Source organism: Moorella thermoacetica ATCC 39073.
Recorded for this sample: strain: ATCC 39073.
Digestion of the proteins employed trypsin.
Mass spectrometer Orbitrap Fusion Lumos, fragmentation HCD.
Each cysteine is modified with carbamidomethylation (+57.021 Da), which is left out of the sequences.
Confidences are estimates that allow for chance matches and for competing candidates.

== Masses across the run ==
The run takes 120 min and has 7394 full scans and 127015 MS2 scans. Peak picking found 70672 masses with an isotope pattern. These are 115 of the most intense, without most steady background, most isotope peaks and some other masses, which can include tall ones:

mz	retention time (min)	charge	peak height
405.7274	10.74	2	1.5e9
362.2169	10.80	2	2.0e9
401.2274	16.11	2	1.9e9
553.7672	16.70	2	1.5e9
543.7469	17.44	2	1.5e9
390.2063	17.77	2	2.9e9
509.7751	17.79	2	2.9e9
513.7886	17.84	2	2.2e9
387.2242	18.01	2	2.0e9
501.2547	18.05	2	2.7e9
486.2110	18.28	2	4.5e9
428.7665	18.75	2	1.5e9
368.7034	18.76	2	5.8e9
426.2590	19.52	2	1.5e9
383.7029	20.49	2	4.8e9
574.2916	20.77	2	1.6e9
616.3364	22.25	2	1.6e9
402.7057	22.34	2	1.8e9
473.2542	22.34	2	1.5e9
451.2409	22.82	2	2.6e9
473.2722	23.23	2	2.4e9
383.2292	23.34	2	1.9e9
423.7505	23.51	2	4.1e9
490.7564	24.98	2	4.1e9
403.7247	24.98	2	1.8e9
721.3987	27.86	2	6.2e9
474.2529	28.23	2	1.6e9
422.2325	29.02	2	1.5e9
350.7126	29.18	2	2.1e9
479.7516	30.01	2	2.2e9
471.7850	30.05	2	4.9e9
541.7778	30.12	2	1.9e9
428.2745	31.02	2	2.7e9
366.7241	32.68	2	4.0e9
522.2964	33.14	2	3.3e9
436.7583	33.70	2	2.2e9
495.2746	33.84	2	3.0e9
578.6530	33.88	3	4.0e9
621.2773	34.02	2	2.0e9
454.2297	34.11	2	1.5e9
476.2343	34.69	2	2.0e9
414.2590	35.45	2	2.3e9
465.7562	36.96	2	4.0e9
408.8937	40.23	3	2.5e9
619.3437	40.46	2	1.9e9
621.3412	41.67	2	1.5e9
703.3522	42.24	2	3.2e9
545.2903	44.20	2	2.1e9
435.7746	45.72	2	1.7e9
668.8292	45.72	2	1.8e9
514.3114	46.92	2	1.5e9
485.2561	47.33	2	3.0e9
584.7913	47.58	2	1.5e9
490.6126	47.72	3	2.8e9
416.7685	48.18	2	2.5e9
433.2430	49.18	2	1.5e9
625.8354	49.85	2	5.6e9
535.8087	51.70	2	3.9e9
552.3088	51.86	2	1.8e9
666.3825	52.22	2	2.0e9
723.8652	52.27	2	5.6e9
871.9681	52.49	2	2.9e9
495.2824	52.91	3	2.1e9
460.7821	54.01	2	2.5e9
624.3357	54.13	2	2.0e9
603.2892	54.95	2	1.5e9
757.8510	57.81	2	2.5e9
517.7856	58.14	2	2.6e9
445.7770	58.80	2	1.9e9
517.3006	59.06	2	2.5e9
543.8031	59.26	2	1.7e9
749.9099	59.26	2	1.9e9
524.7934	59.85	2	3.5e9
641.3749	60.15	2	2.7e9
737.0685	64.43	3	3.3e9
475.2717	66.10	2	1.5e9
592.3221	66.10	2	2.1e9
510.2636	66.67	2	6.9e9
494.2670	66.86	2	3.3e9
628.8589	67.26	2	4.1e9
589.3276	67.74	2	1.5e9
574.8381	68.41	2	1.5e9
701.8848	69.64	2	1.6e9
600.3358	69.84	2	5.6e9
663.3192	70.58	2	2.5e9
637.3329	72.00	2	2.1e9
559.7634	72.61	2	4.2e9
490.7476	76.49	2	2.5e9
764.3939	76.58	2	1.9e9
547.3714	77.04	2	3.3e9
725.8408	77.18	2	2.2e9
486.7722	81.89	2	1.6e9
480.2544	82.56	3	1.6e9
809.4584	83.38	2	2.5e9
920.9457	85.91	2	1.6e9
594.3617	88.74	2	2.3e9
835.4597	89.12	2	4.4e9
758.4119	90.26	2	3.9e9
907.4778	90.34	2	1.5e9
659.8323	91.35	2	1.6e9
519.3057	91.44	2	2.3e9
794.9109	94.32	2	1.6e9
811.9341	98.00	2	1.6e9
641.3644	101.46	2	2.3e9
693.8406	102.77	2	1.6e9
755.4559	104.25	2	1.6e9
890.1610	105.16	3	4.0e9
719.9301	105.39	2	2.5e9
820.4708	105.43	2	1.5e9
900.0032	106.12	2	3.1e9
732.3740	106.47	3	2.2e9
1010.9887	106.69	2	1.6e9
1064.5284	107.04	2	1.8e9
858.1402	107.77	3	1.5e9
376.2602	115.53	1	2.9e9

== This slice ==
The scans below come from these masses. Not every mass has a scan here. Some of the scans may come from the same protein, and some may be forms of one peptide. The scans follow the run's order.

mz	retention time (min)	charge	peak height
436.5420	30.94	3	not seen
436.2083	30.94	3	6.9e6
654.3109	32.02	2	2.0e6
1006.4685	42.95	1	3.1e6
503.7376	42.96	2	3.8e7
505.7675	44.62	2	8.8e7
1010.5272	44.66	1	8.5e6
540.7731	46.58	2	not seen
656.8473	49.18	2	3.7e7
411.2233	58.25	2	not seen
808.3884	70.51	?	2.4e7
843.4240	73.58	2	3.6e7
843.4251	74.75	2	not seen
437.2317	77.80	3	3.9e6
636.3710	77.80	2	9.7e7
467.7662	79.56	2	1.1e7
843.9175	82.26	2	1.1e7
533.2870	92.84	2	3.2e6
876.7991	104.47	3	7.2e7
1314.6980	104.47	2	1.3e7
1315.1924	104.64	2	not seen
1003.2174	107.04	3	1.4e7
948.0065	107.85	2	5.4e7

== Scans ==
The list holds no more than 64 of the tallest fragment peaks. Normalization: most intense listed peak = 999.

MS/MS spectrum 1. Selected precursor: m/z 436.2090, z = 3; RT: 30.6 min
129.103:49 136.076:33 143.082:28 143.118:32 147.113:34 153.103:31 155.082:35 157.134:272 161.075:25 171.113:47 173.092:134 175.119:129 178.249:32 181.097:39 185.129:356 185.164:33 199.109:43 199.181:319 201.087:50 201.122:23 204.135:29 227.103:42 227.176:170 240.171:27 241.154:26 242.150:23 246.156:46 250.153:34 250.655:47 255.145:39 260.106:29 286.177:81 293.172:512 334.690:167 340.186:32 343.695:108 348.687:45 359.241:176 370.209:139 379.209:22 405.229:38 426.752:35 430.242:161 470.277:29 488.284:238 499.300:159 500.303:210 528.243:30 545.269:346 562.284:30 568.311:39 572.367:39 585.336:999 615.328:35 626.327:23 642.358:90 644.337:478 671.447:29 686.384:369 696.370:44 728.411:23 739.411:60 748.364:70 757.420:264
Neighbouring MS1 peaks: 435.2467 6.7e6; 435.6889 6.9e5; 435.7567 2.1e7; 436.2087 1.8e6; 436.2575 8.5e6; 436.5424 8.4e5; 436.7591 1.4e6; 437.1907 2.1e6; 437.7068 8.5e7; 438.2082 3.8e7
What each peak is: 147.113 = y1 +K | 204.135 = y2 +G | 562.284 = y5 +DKD | 748.364 = y6 +W | 201.087 = b2 +AE | 129.103 = y1-H2O | 173.092 = a2
Proposed peptides:
  AEGMAVWDKDGK 90%
Likely interfering peptide: LATPELAR [z=2] - 175.119 = y1 | 185.129 = b2 | 246.156 = y2 | 286.177 = b3 | 359.241 = y3 | 488.284 = y4 | 585.336 = y5 | 686.384 = y6 | 757.420 = y7

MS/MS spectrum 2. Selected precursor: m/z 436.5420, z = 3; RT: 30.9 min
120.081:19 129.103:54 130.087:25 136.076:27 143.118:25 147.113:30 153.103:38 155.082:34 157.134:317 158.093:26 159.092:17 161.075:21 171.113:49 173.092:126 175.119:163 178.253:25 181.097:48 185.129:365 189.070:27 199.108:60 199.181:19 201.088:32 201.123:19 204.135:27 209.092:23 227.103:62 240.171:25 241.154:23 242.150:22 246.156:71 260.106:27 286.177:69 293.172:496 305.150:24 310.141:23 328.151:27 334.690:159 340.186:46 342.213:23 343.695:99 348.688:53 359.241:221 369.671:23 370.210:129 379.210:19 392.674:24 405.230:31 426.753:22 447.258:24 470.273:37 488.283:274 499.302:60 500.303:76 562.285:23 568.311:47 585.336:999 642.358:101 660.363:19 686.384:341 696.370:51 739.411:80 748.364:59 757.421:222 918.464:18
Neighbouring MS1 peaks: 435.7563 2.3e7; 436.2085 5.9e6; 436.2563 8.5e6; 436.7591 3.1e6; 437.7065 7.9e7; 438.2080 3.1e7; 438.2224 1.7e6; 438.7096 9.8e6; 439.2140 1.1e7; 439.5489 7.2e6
What each peak is: 147.113 = y1 +K | 204.135 = y2 +G | 447.258 = y4 +KD | 562.285 = y5 +D | 748.364 = y6 +W | 918.464 = y8 +AV | 201.088 = b2 +AE | 129.103 = y1-H2O | 130.087 = y1-NH3 | 173.092 = a2 | 159.092 = Imm-W
Proposed peptides:
  AEGMAVWDKDGK at M+1 85%
  something unlisted 15%

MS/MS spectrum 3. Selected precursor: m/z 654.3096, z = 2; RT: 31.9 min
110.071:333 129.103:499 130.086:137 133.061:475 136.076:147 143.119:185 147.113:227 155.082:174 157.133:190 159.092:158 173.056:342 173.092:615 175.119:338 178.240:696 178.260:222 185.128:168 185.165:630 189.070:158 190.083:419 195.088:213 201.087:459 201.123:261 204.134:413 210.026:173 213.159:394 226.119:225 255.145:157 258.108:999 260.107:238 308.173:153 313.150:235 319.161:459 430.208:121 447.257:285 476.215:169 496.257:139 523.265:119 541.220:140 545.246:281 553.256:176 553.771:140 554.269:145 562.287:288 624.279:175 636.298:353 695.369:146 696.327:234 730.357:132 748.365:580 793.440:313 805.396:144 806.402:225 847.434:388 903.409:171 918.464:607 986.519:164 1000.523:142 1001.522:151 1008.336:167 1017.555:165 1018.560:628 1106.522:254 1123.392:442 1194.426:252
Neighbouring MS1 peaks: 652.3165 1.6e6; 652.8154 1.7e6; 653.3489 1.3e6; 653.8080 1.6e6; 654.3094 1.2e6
What each peak is: 147.113 = y1 +K | 204.134 = y2 +G | 319.161 = y3 +D | 447.257 = y4 +K | 562.287 = y5 +D | 748.365 = y6 +W | 847.434 = y7 +V | 918.464 = y8 +A | 1106.522 = y10 +GM | 553.771 = y10^2+ | 201.087 = b2 +AE | 258.108 = b3 +G | 129.103 = y1-H2O | 130.086 = y1-NH3 | 730.357 = y6-H2O | 173.092 = a2 | 260.107 = internal GMA | 430.208 = internal WDK | 159.092 = Imm-W | 554.269 = y10^2+ M+1
Proposed peptides:
  AEGMAVWDKDGK at M+1 99%

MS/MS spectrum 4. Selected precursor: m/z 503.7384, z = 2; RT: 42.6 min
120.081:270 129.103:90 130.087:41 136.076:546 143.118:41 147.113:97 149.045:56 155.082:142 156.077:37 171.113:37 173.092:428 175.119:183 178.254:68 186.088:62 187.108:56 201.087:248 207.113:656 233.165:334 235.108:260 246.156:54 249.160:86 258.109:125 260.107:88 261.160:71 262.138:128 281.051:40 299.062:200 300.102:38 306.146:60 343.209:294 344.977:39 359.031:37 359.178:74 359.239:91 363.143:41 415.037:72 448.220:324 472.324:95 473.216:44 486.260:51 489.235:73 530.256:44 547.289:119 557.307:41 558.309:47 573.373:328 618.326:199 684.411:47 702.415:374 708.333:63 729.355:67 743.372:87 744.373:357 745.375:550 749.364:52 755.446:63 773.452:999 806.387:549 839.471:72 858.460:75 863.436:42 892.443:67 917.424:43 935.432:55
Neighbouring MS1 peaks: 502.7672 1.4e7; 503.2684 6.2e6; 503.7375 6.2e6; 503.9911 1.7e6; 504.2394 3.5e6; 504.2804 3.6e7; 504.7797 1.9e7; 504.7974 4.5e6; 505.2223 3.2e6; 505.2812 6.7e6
Compared with scan 1, this peptide measures about 300.14 Da lighter. The peaks in common include that scan's b2 and y1. Shifted by that mass: that scan's y5 to 262.138 (y2 here), y6 to 448.220 (y3 here).
What each peak is: 147.113 = y1 +K | 262.138 = y2 +D | 448.220 = y3 +W | 547.289 = y4 +V | 618.326 = y5 +A | 749.364 = y6 +M | 806.387 = y7 +G | 935.432 = y8 +E | 201.087 = b2 +AE | 258.109 = b3 +G | 129.103 = y1-H2O | 130.087 = y1-NH3 | 530.256 = y4-NH3 | 917.424 = y8-H2O | 173.092 = a2 | 260.107 = internal GMA | 359.178 = internal GMAV
Proposed peptides:
  AEGMAVWDK 99%
Likely interfering peptide: AYAETILAR [z=2] - 175.119 = y1 | 235.108 = b2 | 246.156 = y2 | 306.146 = b3 | 359.239 = y3 | 472.324 = y4 | 573.373 = y5 | 702.415 = y6 | 773.452 = y7

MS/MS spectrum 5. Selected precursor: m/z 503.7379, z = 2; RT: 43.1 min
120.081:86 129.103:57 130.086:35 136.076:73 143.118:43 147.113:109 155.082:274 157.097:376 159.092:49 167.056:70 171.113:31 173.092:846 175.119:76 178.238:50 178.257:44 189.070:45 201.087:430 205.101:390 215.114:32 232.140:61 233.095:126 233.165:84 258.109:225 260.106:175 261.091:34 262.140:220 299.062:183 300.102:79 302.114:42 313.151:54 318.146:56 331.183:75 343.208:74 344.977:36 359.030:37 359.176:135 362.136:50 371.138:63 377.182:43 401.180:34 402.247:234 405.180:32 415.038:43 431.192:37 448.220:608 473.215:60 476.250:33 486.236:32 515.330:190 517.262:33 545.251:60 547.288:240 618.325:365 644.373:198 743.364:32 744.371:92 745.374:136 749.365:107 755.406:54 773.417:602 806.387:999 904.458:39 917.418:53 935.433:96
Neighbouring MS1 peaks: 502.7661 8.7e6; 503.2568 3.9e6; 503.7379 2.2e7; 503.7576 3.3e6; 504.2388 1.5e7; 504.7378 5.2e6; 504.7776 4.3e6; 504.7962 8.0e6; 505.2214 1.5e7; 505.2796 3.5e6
Same precursor as scan 4 and at about the same time. Shared peaks include scan 4's y1, y2, y3, y4, y5, y6, y7 and y8.
What each peak is: 147.113 = y1 +K | 262.140 = y2 +D | 448.220 = y3 +W | 547.288 = y4 +V | 618.325 = y5 +A | 749.365 = y6 +M | 806.387 = y7 +G | 935.433 = y8 +E | 201.087 = b2 +AE | 258.109 = b3 +G | 129.103 = y1-H2O | 130.086 = y1-NH3 | 431.192 = y3-NH3 | 917.418 = y8-H2O | 371.138 = b4-H2O | 173.092 = a2 | 143.118 = internal AV-CO | 171.113 = internal AV | 189.070 = internal GM | 260.106 = internal GMA | 302.114 = internal WD | 359.176 = internal GMAV | 401.180 = internal VWD | 159.092 = Imm-W
Proposed peptides:
  AEGMAVWDK 99%

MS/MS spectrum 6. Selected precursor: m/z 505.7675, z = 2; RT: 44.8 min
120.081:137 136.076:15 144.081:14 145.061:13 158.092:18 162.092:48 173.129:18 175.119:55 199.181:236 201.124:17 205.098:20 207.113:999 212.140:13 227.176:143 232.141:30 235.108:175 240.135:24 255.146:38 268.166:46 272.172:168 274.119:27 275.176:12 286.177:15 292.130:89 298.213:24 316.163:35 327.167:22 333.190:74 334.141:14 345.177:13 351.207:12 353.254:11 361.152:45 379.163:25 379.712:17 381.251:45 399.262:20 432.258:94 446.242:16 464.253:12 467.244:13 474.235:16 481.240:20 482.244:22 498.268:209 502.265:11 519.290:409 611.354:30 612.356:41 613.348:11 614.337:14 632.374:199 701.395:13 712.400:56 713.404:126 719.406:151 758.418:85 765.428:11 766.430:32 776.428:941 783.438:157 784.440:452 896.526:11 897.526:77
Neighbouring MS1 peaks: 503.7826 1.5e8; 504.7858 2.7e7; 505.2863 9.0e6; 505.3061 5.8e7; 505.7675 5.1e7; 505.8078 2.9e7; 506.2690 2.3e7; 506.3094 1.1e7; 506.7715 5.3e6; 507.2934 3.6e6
What each peak is: 175.119 = y1 +R | 232.141 = y2 +G | 333.190 = y3 +T | 432.258 = y4 +V | 519.290 = y5 +S | 632.374 = y6 +L | 719.406 = y7 +S | 776.428 = y8 +G | 235.108 = b2 +SF | 292.130 = b3 +G | 379.163 = b4 +S | 158.092 = y1-NH3 | 316.163 = y3-NH3 | 502.265 = y5-NH3 | 701.395 = y7-H2O | 758.418 = y8-H2O | 379.712 = y8-H2O^2+ | 274.119 = b3-H2O | 361.152 = b4-H2O | 474.235 = b5-H2O | 207.113 = a2 | 145.061 = internal GS | 173.129 = internal SL-CO | 201.124 = internal SL | 205.098 = internal FG | 345.177 = internal GSLS | 120.081 = Imm-F
Proposed peptides:
  SFGSLSVTGR 99%
Likely interfering peptide: ILATIPEPR [z=2] - 227.176 = b2 | 272.172 = y2 | 298.213 = b3 | 399.262 = b4 | 498.268 = y4 | 611.354 = y5 | 712.400 = y6 | 783.438 = y7 | 896.526 = y8

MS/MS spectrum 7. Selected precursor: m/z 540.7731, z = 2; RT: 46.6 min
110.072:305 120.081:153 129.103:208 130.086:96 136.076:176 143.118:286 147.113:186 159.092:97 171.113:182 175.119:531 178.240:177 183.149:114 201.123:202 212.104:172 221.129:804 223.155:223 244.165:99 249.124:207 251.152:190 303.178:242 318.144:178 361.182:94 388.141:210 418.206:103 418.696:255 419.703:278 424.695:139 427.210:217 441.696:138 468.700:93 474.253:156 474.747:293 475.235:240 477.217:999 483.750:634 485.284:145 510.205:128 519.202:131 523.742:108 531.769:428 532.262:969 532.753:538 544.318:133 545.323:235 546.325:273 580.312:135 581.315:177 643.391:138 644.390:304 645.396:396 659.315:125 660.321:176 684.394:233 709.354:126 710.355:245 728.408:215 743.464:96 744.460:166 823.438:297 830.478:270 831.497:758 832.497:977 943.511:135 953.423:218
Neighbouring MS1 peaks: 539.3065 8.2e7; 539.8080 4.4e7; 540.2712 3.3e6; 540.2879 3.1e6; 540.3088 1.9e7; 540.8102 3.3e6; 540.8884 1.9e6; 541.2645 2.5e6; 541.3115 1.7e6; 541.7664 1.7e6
What each peak is: none
Proposed peptides: no confident match

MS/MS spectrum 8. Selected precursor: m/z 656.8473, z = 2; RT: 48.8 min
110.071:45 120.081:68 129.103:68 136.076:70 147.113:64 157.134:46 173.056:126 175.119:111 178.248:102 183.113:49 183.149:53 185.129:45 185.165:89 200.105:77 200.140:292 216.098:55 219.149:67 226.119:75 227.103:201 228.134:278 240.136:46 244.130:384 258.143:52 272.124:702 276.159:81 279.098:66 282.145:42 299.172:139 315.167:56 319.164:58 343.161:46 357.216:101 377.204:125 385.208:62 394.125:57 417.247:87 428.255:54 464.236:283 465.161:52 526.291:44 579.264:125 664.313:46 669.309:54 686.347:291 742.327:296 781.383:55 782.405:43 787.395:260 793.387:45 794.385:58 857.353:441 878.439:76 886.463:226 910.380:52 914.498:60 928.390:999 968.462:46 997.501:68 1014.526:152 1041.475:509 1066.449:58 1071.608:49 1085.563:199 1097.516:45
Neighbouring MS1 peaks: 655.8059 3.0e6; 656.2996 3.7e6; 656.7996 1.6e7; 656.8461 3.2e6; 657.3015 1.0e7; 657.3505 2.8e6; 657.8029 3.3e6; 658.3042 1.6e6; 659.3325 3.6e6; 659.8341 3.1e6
What each peak is: 175.119 = y1 +R | 417.247 = y3 +LE | 686.347 = y6 +PGD | 787.395 = y7 +T | 886.463 = y8 +V | 1014.526 = y9 +Q | 1085.563 = y10 +A | 228.134 = b2 +NL | 299.172 = b3 +A | 997.501 = y9-NH3 | 282.145 = b3-NH3 | 878.439 = b9-H2O | 200.140 = a2
Proposed peptides:
  NLAQVTPGDLER 99%

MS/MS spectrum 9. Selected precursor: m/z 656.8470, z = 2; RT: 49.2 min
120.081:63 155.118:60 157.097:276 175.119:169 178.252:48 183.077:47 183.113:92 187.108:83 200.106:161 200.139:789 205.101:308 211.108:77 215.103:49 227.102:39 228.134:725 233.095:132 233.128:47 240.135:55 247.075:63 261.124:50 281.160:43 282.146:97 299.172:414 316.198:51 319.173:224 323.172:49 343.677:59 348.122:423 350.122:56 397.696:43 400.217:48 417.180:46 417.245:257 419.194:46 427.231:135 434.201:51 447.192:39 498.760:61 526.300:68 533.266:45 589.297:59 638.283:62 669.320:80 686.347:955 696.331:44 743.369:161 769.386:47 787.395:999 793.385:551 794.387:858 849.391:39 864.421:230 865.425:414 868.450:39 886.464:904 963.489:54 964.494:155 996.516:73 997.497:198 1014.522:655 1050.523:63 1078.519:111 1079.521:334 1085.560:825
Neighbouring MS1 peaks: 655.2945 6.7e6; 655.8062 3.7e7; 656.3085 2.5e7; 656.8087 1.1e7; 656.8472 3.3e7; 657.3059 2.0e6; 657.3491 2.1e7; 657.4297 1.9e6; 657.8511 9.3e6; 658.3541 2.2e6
Same precursor as scan 8 and at about the same time. Shared peaks include scan 8's b3, y1, y3, y6, y7, y8, y9 and y10.
What each peak is: 175.119 = y1 +R | 417.245 = y3 +LE | 589.297 = y5 +GD | 686.347 = y6 +P | 343.677 = y6^2+ | 787.395 = y7 +T | 886.464 = y8 +V | 1014.522 = y9 +Q | 1085.560 = y10 +A | 228.134 = b2 +NL | 299.172 = b3 +A | 427.231 = b4 +Q | 526.300 = b5 +V | 400.217 = y3-NH3 | 669.320 = y6-NH3 | 769.386 = y7-H2O | 868.450 = y8-H2O | 996.516 = y9-H2O | 997.497 = y9-NH3 | 498.760 = y9-H2O^2+ | 211.108 = b2-NH3 | 281.160 = b3-H2O | 282.146 = b3-NH3 | 200.139 = a2
Proposed peptides:
  NLAQVTPGDLER 99%

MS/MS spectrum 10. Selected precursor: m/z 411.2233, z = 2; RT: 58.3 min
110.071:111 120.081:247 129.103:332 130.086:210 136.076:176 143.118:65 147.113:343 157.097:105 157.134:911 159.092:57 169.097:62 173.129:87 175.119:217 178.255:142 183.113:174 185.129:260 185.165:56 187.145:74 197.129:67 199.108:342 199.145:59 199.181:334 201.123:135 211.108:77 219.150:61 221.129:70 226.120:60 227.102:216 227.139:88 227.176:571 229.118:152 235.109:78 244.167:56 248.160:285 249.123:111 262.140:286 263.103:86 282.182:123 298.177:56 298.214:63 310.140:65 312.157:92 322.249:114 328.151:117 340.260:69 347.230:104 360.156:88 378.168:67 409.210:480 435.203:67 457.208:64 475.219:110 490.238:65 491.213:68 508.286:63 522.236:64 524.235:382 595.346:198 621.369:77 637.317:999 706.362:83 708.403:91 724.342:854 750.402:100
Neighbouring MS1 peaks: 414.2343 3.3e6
What each peak is: 147.113 = y1 +K | 262.140 = y2 +D | 409.210 = y3 +F | 524.235 = y4 +D | 637.317 = y5 +L | 750.402 = y6 +L | 185.129 = b2 +AL | 298.214 = b3 +L | 129.103 = y1-H2O | 130.086 = y1-NH3 | 157.134 = a2 | 491.213 = internal LDFD | 120.081 = Imm-F
Proposed peptides:
  ALLDFDK 99%

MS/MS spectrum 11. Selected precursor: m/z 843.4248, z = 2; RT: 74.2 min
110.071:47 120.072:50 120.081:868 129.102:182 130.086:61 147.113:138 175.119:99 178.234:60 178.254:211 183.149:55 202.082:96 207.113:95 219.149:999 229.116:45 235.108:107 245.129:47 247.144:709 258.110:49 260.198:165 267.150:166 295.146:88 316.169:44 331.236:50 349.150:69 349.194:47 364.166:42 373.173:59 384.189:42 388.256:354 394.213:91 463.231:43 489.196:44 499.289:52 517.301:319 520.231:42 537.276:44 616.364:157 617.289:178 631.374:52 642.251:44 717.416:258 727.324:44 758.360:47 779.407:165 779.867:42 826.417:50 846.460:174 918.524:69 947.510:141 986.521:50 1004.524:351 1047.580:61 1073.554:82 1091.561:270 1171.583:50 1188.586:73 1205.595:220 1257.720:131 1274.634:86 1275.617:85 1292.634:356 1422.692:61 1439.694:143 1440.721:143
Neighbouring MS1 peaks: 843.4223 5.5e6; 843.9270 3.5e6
What each peak is: 147.113 = y1 +K | 260.198 = y2 +L | 331.236 = y3 +A | 388.256 = y4 +G | 517.301 = y5 +E | 616.364 = y6 +V | 717.416 = y7 +T | 846.460 = y8 +E | 947.510 = y9 +T | 1004.524 = y10 +G | 1091.561 = y11 +S | 1205.595 = y12 +N | 1292.634 = y13 +S | 1439.694 = y14 +F | 247.144 = b2 +VF | 394.213 = b3 +F | 129.102 = y1-H2O | 130.086 = y1-NH3 | 499.289 = y5-H2O | 986.521 = y10-H2O | 1073.554 = y11-H2O | 537.276 = y11-H2O^2+ | 1188.586 = y12-NH3 | 1274.634 = y13-H2O | 1275.617 = y13-NH3 | 1422.692 = y14-NH3 | 463.231 = b4-H2O | 219.149 = a2 | 202.082 = internal SN | 207.113 = internal FS-CO | 229.116 = internal VE | 235.108 = internal FS | 258.110 = internal EGA | 267.150 = internal FF-CO | 295.146 = internal FF | 349.150 = internal FSN | 120.081 = Imm-F
Proposed peptides:
  VFFSNSGTETVEGALK 99%

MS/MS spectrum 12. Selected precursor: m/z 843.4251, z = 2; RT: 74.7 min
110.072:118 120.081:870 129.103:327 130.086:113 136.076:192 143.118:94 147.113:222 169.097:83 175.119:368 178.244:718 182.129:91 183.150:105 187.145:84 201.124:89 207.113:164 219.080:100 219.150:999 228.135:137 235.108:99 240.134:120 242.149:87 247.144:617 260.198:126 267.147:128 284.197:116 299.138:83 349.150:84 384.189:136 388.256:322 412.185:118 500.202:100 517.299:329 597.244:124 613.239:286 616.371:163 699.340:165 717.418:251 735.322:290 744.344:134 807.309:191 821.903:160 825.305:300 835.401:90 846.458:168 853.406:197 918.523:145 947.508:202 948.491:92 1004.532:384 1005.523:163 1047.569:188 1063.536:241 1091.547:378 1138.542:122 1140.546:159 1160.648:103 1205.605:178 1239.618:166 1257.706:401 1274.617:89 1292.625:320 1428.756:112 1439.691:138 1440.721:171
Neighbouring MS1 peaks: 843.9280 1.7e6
Same precursor as scan 11. Recurring here: scan 11's y7, y8, y9, y10, y11, y12, y13 and y14.
What each peak is: 147.113 = y1 +K | 260.198 = y2 +L | 388.256 = y4 +GA | 517.299 = y5 +E | 616.371 = y6 +V | 717.418 = y7 +T | 846.458 = y8 +E | 947.508 = y9 +T | 1004.532 = y10 +G | 1091.547 = y11 +S | 1205.605 = y12 +N | 1292.625 = y13 +S | 1439.691 = y14 +F | 247.144 = b2 +VF | 129.103 = y1-H2O | 130.086 = y1-NH3 | 1274.617 = y13-H2O | 219.150 = a2 | 201.124 = internal TV | 207.113 = internal FS-CO | 235.108 = internal FS | 242.149 = internal GAL | 349.150 = internal FSN | 120.081 = Imm-F
Proposed peptides:
  VFFSNSGTETVEGALK 99%

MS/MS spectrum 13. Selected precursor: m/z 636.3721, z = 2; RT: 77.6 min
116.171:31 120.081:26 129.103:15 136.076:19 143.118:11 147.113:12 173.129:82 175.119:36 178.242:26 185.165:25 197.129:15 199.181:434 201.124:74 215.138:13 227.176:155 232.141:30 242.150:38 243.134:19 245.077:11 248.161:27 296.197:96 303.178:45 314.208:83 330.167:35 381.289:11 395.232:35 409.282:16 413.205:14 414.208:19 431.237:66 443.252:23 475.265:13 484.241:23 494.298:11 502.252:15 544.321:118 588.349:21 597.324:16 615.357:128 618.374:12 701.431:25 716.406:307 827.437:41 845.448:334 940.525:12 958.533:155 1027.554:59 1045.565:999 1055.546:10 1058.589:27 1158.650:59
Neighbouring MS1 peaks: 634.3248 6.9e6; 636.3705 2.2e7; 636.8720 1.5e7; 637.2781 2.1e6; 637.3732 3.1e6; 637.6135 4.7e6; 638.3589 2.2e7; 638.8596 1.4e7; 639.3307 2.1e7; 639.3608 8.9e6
What each peak is: 175.119 = y1 +R | 232.141 = y2 +G | 303.178 = y3 +A | 431.237 = y4 +Q | 544.321 = y5 +L | 615.357 = y6 +A | 716.406 = y7 +T | 845.448 = y8 +E | 958.533 = y9 +L | 1045.565 = y10 +S | 1158.650 = y11 +I | 227.176 = b2 +II | 314.208 = b3 +S | 414.208 = y4-NH3 | 827.437 = y8-H2O | 940.525 = y9-H2O | 1027.554 = y10-H2O | 296.197 = b3-H2O | 409.282 = b4-H2O | 199.181 = a2 | 173.129 = internal IS-CO | 201.124 = internal IS | 215.138 = internal LE-CO | 242.150 = internal LQ | 243.134 = internal LE | 330.167 = internal SLE | 443.252 = internal ISLE
Proposed peptides:
  IISLETALQAGR 99%

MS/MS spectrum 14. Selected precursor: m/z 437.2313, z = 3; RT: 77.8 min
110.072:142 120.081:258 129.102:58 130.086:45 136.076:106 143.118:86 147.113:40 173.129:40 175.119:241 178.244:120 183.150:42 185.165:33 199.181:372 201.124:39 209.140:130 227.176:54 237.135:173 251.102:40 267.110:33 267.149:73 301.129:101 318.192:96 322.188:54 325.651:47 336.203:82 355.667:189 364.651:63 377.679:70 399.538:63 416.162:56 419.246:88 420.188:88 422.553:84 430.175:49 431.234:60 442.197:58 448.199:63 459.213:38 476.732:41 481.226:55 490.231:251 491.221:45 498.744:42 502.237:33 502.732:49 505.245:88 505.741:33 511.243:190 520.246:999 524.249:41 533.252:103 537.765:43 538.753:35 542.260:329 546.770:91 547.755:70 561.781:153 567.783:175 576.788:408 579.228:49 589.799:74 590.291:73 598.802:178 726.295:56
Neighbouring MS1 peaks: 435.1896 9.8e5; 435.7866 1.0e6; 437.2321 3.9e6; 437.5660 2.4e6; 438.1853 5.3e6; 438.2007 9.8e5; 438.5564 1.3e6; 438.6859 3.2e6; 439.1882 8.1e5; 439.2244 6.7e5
Relative to scan 13, the neutral mass is about 37.94 Da heavier. Shared peaks include that scan's b2, y1 and y4.
What each peak is: 175.119 = y1 +R | 431.234 = y4 +QAG | 498.744 = y9^2+ | 542.260 = y10^2+ +S | 598.802 = y11^2+ +I | 399.538 = y11^3+ | 227.176 = b2 +II | 490.231 = y9-NH3^2+ | 533.252 = y10-H2O^2+ | 589.799 = y11-H2O^2+ | 590.291 = y11-NH3^2+ | 199.181 = a2
Proposed peptides:
  IISLETALQAGR and a calcium ion in place of two protons (+37.947 Da), position not fixed by the fragments 90%

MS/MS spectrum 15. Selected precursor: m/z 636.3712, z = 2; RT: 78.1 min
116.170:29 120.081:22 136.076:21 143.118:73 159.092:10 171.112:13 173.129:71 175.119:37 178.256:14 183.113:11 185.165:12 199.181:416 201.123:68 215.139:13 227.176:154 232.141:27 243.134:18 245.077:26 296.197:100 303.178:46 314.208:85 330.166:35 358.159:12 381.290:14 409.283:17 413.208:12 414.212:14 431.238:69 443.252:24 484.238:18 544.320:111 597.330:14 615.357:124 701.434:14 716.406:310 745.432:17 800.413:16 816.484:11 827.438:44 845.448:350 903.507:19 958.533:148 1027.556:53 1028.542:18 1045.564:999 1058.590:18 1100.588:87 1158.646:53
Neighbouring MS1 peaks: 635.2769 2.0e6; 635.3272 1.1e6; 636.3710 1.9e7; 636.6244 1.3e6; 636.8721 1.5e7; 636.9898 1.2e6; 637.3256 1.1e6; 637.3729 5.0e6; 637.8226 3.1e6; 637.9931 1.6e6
Same precursor as scan 13. The peaks in common include that scan's y4, y5, y6, y7, y8, y9, y10 and y11.
What each peak is: 175.119 = y1 +R | 232.141 = y2 +G | 303.178 = y3 +A | 431.238 = y4 +Q | 544.320 = y5 +L | 615.357 = y6 +A | 716.406 = y7 +T | 845.448 = y8 +E | 958.533 = y9 +L | 1045.564 = y10 +S | 1158.646 = y11 +I | 227.176 = b2 +II | 314.208 = b3 +S | 414.212 = y4-NH3 | 827.438 = y8-H2O | 1027.556 = y10-H2O | 1028.542 = y10-NH3 | 296.197 = b3-H2O | 409.283 = b4-H2O | 199.181 = a2 | 173.129 = internal IS-CO | 183.113 = internal IS-H2O | 201.123 = internal IS | 215.139 = internal LE-CO | 243.134 = internal LE | 330.166 = internal SLE | 443.252 = internal ISLE
Proposed peptides:
  IISLETALQAGR 99%

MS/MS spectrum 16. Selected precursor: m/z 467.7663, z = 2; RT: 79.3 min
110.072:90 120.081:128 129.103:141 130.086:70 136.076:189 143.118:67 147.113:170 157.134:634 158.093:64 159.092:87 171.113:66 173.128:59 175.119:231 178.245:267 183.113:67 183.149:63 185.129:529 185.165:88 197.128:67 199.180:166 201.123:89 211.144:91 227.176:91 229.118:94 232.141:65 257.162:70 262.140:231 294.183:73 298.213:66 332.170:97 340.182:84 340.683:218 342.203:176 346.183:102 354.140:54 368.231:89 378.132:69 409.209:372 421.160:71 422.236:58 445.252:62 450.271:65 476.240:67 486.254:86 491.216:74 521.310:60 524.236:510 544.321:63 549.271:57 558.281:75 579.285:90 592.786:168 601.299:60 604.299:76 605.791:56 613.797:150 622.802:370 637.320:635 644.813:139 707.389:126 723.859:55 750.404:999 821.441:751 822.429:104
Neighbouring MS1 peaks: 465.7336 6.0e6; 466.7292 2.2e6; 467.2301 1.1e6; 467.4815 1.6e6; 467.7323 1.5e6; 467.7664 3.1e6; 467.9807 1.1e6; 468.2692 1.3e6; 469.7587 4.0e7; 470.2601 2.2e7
Relative to scan 10, the neutral mass is about 113.09 Da heavier. The peaks in common include that scan's y1, y2, y3, y4, y5 and y6. Moved by the same mass: that scan's b2 to 298.213 (b3 here).
What each peak is: 147.113 = y1 +K | 262.140 = y2 +D | 409.209 = y3 +F | 524.236 = y4 +D | 637.320 = y5 +L | 750.404 = y6 +L | 821.441 = y7 +A | 185.129 = b2 +LA | 298.213 = b3 +L | 129.103 = y1-H2O | 130.086 = y1-NH3 | 157.134 = a2 | 199.180 = internal LL-CO | 201.123 = internal LD-CO | 227.176 = internal LL | 229.118 = internal LD | 342.203 = internal LLD | 378.132 = internal DFD | 491.216 = internal LDFD | 120.081 = Imm-F
Proposed peptides:
  LALLDFDK 99%

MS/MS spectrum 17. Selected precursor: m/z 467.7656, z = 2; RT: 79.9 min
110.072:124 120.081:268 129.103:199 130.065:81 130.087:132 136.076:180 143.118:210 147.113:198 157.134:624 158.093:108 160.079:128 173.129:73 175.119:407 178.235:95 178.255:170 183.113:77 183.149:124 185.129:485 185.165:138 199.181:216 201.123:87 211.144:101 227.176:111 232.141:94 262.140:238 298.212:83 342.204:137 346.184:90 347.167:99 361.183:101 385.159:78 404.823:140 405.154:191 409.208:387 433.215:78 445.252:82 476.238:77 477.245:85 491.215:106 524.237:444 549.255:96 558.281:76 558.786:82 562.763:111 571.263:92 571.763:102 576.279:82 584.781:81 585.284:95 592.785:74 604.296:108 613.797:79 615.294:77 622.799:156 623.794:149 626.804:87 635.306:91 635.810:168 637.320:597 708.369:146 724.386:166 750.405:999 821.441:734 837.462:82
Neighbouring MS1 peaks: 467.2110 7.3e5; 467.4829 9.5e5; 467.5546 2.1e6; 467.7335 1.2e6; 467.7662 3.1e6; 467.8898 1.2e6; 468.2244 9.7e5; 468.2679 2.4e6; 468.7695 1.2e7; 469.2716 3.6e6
The same precursor as scan 16. Recurring here: that scan's b3, y1, y2, y3, y4, y5, y6 and y7.
What each peak is: 147.113 = y1 +K | 262.140 = y2 +D | 409.208 = y3 +F | 524.237 = y4 +D | 637.320 = y5 +L | 750.405 = y6 +L | 821.441 = y7 +A | 185.129 = b2 +LA | 298.212 = b3 +L | 129.103 = y1-H2O | 130.087 = y1-NH3 | 157.134 = a2 | 199.181 = internal LL-CO | 227.176 = internal LL | 342.204 = internal LLD | 491.215 = internal LDFD | 120.081 = Imm-F
Proposed peptides:
  LALLDFDK 99%

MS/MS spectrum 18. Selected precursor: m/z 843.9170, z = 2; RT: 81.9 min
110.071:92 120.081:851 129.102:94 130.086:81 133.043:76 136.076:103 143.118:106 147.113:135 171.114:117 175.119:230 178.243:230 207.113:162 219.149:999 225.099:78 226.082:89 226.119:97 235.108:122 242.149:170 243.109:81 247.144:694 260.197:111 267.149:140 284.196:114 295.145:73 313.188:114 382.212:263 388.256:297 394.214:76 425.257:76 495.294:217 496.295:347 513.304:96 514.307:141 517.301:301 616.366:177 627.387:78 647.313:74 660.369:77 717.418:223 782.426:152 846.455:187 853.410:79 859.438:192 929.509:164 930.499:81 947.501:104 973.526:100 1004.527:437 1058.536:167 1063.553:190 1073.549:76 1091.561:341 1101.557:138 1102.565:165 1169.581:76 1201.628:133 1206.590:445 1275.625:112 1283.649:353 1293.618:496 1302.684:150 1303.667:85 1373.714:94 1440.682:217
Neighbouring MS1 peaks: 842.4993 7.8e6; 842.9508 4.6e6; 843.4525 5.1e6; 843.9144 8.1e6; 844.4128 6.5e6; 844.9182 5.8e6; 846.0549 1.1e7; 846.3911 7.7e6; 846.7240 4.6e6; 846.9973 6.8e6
Compared with scan 12, the neutral mass is about 0.98 Da heavier. Shared peaks include scan 12's y4, y5, y6, y7, y8, y9, y10 and y11. Shifted by that mass: that scan's y12 to 1206.590, y13 to 1293.618, y14 to 1440.682.
What each peak is: 147.113 = y1 +K | 260.197 = y2 +L | 388.256 = y4 +GA | 517.301 = y5 +E | 616.366 = y6 +V | 717.418 = y7 +T | 846.455 = y8 +E | 947.501 = y9 +T | 1004.527 = y10 +G | 1091.561 = y11 +S | 1206.590 = y12 +N[+0.9840] | 1293.618 = y13 +S | 647.313 = y13^2+ | 1440.682 = y14 +F | 247.144 = b2 +VF | 394.214 = b3 +F | 129.102 = y1-H2O | 130.086 = y1-NH3 | 1073.549 = y11-H2O | 219.149 = a2 | 207.113 = internal FS-CO | 235.108 = internal FS | 242.149 = internal GAL | 267.149 = internal FF-CO | 295.145 = internal FF | 120.081 = Imm-F
Proposed peptides:
  VFFSN[+0.9840]SGTETVEGALK 99%

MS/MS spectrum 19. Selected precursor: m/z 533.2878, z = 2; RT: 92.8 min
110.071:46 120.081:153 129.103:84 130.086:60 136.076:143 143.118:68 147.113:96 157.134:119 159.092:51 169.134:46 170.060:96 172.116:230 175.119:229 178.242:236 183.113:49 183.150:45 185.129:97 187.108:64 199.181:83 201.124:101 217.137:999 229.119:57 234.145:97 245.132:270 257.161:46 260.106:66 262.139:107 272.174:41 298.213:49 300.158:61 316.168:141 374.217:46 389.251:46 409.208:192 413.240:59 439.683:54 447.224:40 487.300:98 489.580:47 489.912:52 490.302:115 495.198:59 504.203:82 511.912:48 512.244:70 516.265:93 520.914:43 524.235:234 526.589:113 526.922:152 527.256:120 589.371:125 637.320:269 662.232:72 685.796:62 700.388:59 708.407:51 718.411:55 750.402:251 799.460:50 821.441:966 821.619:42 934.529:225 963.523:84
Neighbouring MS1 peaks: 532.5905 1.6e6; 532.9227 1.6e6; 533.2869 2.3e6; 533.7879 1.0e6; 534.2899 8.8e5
Compared with scan 16, this peptide measures about 131.04 Da heavier. The peaks in common include scan 16's y1, y2, y3, y4, y5, y6 and y7. Shifted by that mass: scan 16's b2 to 316.168 (b3 here).
What each peak is: 147.113 = y1 +K | 262.139 = y2 +D | 409.208 = y3 +F | 524.235 = y4 +D | 637.320 = y5 +L | 750.402 = y6 +L | 821.441 = y7 +A | 934.529 = y8 +L | 245.132 = b2 +ML | 316.168 = b3 +A | 129.103 = y1-H2O | 130.086 = y1-NH3 | 217.137 = a2 | 157.134 = internal LA-CO | 185.129 = internal LA | 201.124 = internal LD-CO | 229.119 = internal LD | 298.213 = internal LAL | 413.240 = internal ALLD | 120.081 = Imm-F
Proposed peptides:
  MLALLDFDK 99%

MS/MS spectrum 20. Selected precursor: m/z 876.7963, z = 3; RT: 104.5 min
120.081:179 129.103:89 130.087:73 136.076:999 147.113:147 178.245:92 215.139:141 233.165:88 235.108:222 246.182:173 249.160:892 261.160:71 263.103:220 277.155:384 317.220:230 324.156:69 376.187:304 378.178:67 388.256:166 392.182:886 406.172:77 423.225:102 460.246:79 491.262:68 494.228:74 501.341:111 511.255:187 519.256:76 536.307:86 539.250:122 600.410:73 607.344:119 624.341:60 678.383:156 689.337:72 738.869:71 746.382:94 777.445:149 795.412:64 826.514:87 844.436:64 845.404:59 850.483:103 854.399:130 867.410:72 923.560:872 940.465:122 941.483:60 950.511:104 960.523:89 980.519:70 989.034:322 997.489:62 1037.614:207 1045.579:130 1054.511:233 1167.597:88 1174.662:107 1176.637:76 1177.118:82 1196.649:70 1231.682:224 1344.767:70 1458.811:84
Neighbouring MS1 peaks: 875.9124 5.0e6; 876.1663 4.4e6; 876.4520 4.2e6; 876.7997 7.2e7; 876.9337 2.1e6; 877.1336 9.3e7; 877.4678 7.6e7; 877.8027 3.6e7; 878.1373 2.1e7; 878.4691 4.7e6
What each peak is: 147.113 = y1 +K | 246.182 = y2 +V | 317.220 = y3 +A | 388.256 = y4 +A | 501.341 = y5 +L | 600.410 = y6 +V | 826.514 = y8 +PE | 923.560 = y9 +P | 1174.662 = y11 +HN | 1231.682 = y12 +G | 1344.767 = y13 +L | 1458.811 = y14 +N | 850.483 = y17^2+ +GAL | 960.523 = y19^2+ +GY | 989.034 = y20^2+ +G | 1045.579 = y21^2+ +L | 1176.637 = y23^2+ +DF | 277.155 = b2 +YL | 392.182 = b3 +D | 539.250 = b4 +F | 129.103 = y1-H2O | 130.087 = y1-NH3 | 607.344 = y12-H2O^2+ | 777.445 = y15-H2O^2+ | 980.519 = y20-NH3^2+ | 249.160 = a2 | 511.255 = a4 | 233.165 = internal FL-CO | 235.108 = internal DF-CO | 261.160 = internal FL | 263.103 = internal DF | 324.156 = internal PPE | 376.187 = internal LDF | 423.225 = internal PPEV | 536.307 = internal PPEVL | 120.081 = Imm-F | 136.076 = Imm-Y
Proposed peptides:
  YLDFLGGYGALNLGHNPPEVLAAVK 99%

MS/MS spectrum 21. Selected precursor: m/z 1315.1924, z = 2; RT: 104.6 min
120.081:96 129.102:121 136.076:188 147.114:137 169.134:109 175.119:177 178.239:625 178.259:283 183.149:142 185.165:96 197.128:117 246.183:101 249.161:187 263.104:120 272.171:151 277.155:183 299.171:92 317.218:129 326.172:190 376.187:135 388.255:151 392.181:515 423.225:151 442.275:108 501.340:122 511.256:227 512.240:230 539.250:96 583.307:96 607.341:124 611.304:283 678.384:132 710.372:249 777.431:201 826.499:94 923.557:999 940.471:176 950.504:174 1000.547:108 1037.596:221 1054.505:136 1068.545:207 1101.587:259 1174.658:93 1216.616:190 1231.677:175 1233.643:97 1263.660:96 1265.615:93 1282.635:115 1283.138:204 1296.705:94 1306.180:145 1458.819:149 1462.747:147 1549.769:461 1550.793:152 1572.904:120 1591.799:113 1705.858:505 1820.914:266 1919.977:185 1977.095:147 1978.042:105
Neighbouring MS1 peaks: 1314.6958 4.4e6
What each peak is: 147.114 = y1 +K | 246.183 = y2 +V | 317.218 = y3 +A | 388.255 = y4 +A | 501.340 = y5 +L | 826.499 = y8 +PEV | 923.557 = y9 +P | 1037.596 = y10 +N | 1174.658 = y11 +H | 1231.677 = y12 +G | 1458.819 = y14 +NL | 277.155 = b2 +YL | 392.181 = b3 +D | 539.250 = b4 +F | 1591.799 = b15 | 129.102 = y1-H2O | 607.341 = y12-H2O^2+ | 249.161 = a2 | 511.256 = a4 | 1306.180 = p-NH3^2+ | 299.171 = internal ALN | 326.172 = internal PEV | 376.187 = internal LDF | 423.225 = internal PPEV | 120.081 = Imm-F | 136.076 = Imm-Y
Proposed peptides:
  YLDFLGGYGALNLGHNPPEVLAAVK at M+1 95%

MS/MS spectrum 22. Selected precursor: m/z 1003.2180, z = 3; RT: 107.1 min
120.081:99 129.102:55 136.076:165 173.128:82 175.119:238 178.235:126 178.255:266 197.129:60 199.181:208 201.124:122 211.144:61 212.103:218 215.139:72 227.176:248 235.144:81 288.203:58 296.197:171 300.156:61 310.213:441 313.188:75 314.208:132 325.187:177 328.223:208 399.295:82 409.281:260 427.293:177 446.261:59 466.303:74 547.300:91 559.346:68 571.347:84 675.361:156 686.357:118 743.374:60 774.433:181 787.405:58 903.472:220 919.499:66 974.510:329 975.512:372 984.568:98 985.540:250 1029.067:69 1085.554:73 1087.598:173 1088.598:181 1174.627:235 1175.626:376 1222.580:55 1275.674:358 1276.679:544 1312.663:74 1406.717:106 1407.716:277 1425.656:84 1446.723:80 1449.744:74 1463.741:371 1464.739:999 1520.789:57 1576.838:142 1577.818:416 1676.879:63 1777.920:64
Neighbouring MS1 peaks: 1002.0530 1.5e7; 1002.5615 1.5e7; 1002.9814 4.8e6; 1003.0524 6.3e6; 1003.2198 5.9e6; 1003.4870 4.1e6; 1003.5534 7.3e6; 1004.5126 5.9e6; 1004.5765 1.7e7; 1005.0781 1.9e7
Compared with scan 8, the neutral mass is about 1694.95 Da heavier. Shared peaks include that scan's y1, y6, y7 and y10.
What each peak is: 175.119 = y1 +R | 686.357 = y6 | 787.405 = y7 +T | 1085.554 = y10 +AQV | 1312.663 = y12 +NL | 1449.744 = y13 +H | 1520.789 = y14 +A | 1029.067 = y20^2+ | 212.103 = b2 +PN | 325.187 = b3 +L | 1276.679 = y25-H2O^2+
Proposed peptides:
  PNLLQASLNPLAAALAHNLAQVTPGDLER 65%
  something unlisted 35%

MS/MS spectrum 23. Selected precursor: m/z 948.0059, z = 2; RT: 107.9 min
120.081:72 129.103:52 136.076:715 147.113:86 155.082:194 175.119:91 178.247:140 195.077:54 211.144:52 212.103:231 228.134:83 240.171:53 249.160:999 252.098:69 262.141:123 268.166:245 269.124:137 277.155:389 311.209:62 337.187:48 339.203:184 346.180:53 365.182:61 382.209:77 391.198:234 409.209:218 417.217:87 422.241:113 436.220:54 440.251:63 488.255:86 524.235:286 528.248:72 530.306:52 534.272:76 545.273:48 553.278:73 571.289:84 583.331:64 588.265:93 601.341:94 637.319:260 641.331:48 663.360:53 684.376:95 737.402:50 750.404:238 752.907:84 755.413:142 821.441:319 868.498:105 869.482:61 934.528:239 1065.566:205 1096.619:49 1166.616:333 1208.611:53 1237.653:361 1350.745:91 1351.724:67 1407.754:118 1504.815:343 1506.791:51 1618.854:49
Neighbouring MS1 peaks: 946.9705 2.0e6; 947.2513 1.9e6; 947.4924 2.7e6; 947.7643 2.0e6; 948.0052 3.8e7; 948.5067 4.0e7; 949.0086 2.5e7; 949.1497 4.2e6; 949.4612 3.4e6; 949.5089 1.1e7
Relative to scan 19, this peptide measures about 829.44 Da heavier. The peaks in common include that scan's y1, y2, y3, y4, y5, y6, y7 and y8.
What each peak is: 147.113 = y1 +K | 262.141 = y2 +D | 409.209 = y3 +F | 524.235 = y4 +D | 637.319 = y5 +L | 750.404 = y6 +L | 821.441 = y7 +A | 934.528 = y8 +L | 1065.566 = y9 +M | 1166.616 = y10 +T | 1237.653 = y11 +A | 1350.745 = y12 +L | 1407.754 = y13 +G | 1504.815 = y14 +P | 752.907 = y14^2+ | 1618.854 = y15 +N | 277.155 = b2 +YI | 391.198 = b3 +N | 488.255 = b4 +P | 545.273 = b5 +G | 129.103 = y1-H2O | 528.248 = b5-NH3 | 641.331 = b6-NH3 | 249.160 = a2 | 155.082 = internal PG | 212.103 = internal NP | 228.134 = internal IN | 268.166 = internal PGL | 269.124 = internal NPG | 339.203 = internal PGLA | 346.180 = internal TML | 382.209 = internal INPG | 417.217 = internal LATM | 440.251 = internal PGLAT | 571.289 = internal PGLATM | 120.081 = Imm-F | 136.076 = Imm-Y
Proposed peptides:
  YINPGLATMLALLDFDK 99%

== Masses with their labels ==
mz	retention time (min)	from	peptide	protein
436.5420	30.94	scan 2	AEGMAVWDKDGK at M+1	Aminotransferase (Q2RHK3)
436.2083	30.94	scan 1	AEGMAVWDKDGK	Aminotransferase (Q2RHK3)
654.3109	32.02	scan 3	AEGMAVWDKDGK at M+1	Aminotransferase (Q2RHK3)
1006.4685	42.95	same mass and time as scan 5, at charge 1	AEGMAVWDK	Aminotransferase (Q2RHK3)
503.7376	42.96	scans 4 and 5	AEGMAVWDK	Aminotransferase (Q2RHK3)
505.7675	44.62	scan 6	SFGSLSVTGR	Aminotransferase (Q2RHK3)
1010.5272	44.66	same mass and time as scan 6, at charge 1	SFGSLSVTGR	Aminotransferase (Q2RHK3)
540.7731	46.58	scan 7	unlabelled	-
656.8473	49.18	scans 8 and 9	NLAQVTPGDLER	Aminotransferase (Q2RHK3)
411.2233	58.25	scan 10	ALLDFDK	Aminotransferase (Q2RHK3)
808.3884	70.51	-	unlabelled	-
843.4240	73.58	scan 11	VFFSNSGTETVEGALK	Aminotransferase (Q2RHK3)
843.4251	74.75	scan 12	VFFSNSGTETVEGALK	Aminotransferase (Q2RHK3)
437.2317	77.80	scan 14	IISLETALQAGR with a calcium ion in place of two protons (+37.947 Da) (unlocalised)	Aminotransferase (Q2RHK3)
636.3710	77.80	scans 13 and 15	IISLETALQAGR	Aminotransferase (Q2RHK3)
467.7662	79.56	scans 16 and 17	LALLDFDK	Aminotransferase (Q2RHK3)
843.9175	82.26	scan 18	VFFSN[+0.9840]SGTETVEGALK	Aminotransferase (Q2RHK3)
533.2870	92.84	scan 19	MLALLDFDK	Aminotransferase (Q2RHK3)
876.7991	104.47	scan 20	YLDFLGGYGALNLGHNPPEVLAAVK	Aminotransferase (Q2RHK3)
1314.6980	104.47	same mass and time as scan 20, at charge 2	YLDFLGGYGALNLGHNPPEVLAAVK	Aminotransferase (Q2RHK3)
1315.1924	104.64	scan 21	YLDFLGGYGALNLGHNPPEVLAAVK at M+1	Aminotransferase (Q2RHK3)
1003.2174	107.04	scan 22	PNLLQASLNPLAAALAHNLAQVTPGDLER (uncertain)	Aminotransferase (Q2RHK3), if the peptide is right
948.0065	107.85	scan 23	YINPGLATMLALLDFDK	Aminotransferase (Q2RHK3)

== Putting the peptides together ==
- Scans 1, 2, 3, 4, 5, 6, 8, 9, 10, 11, 12, 13, 14, 15, 16, 17, 18, 19, 20, 21 and 23: 11 peptides of Aminotransferase (Moth_1785, Q2RHK3). These scans cover residues 6-17, 27-43, 48-59, 61-85, 108-135 and 157-166 of its 463 residues. Scan 22 may belong here too.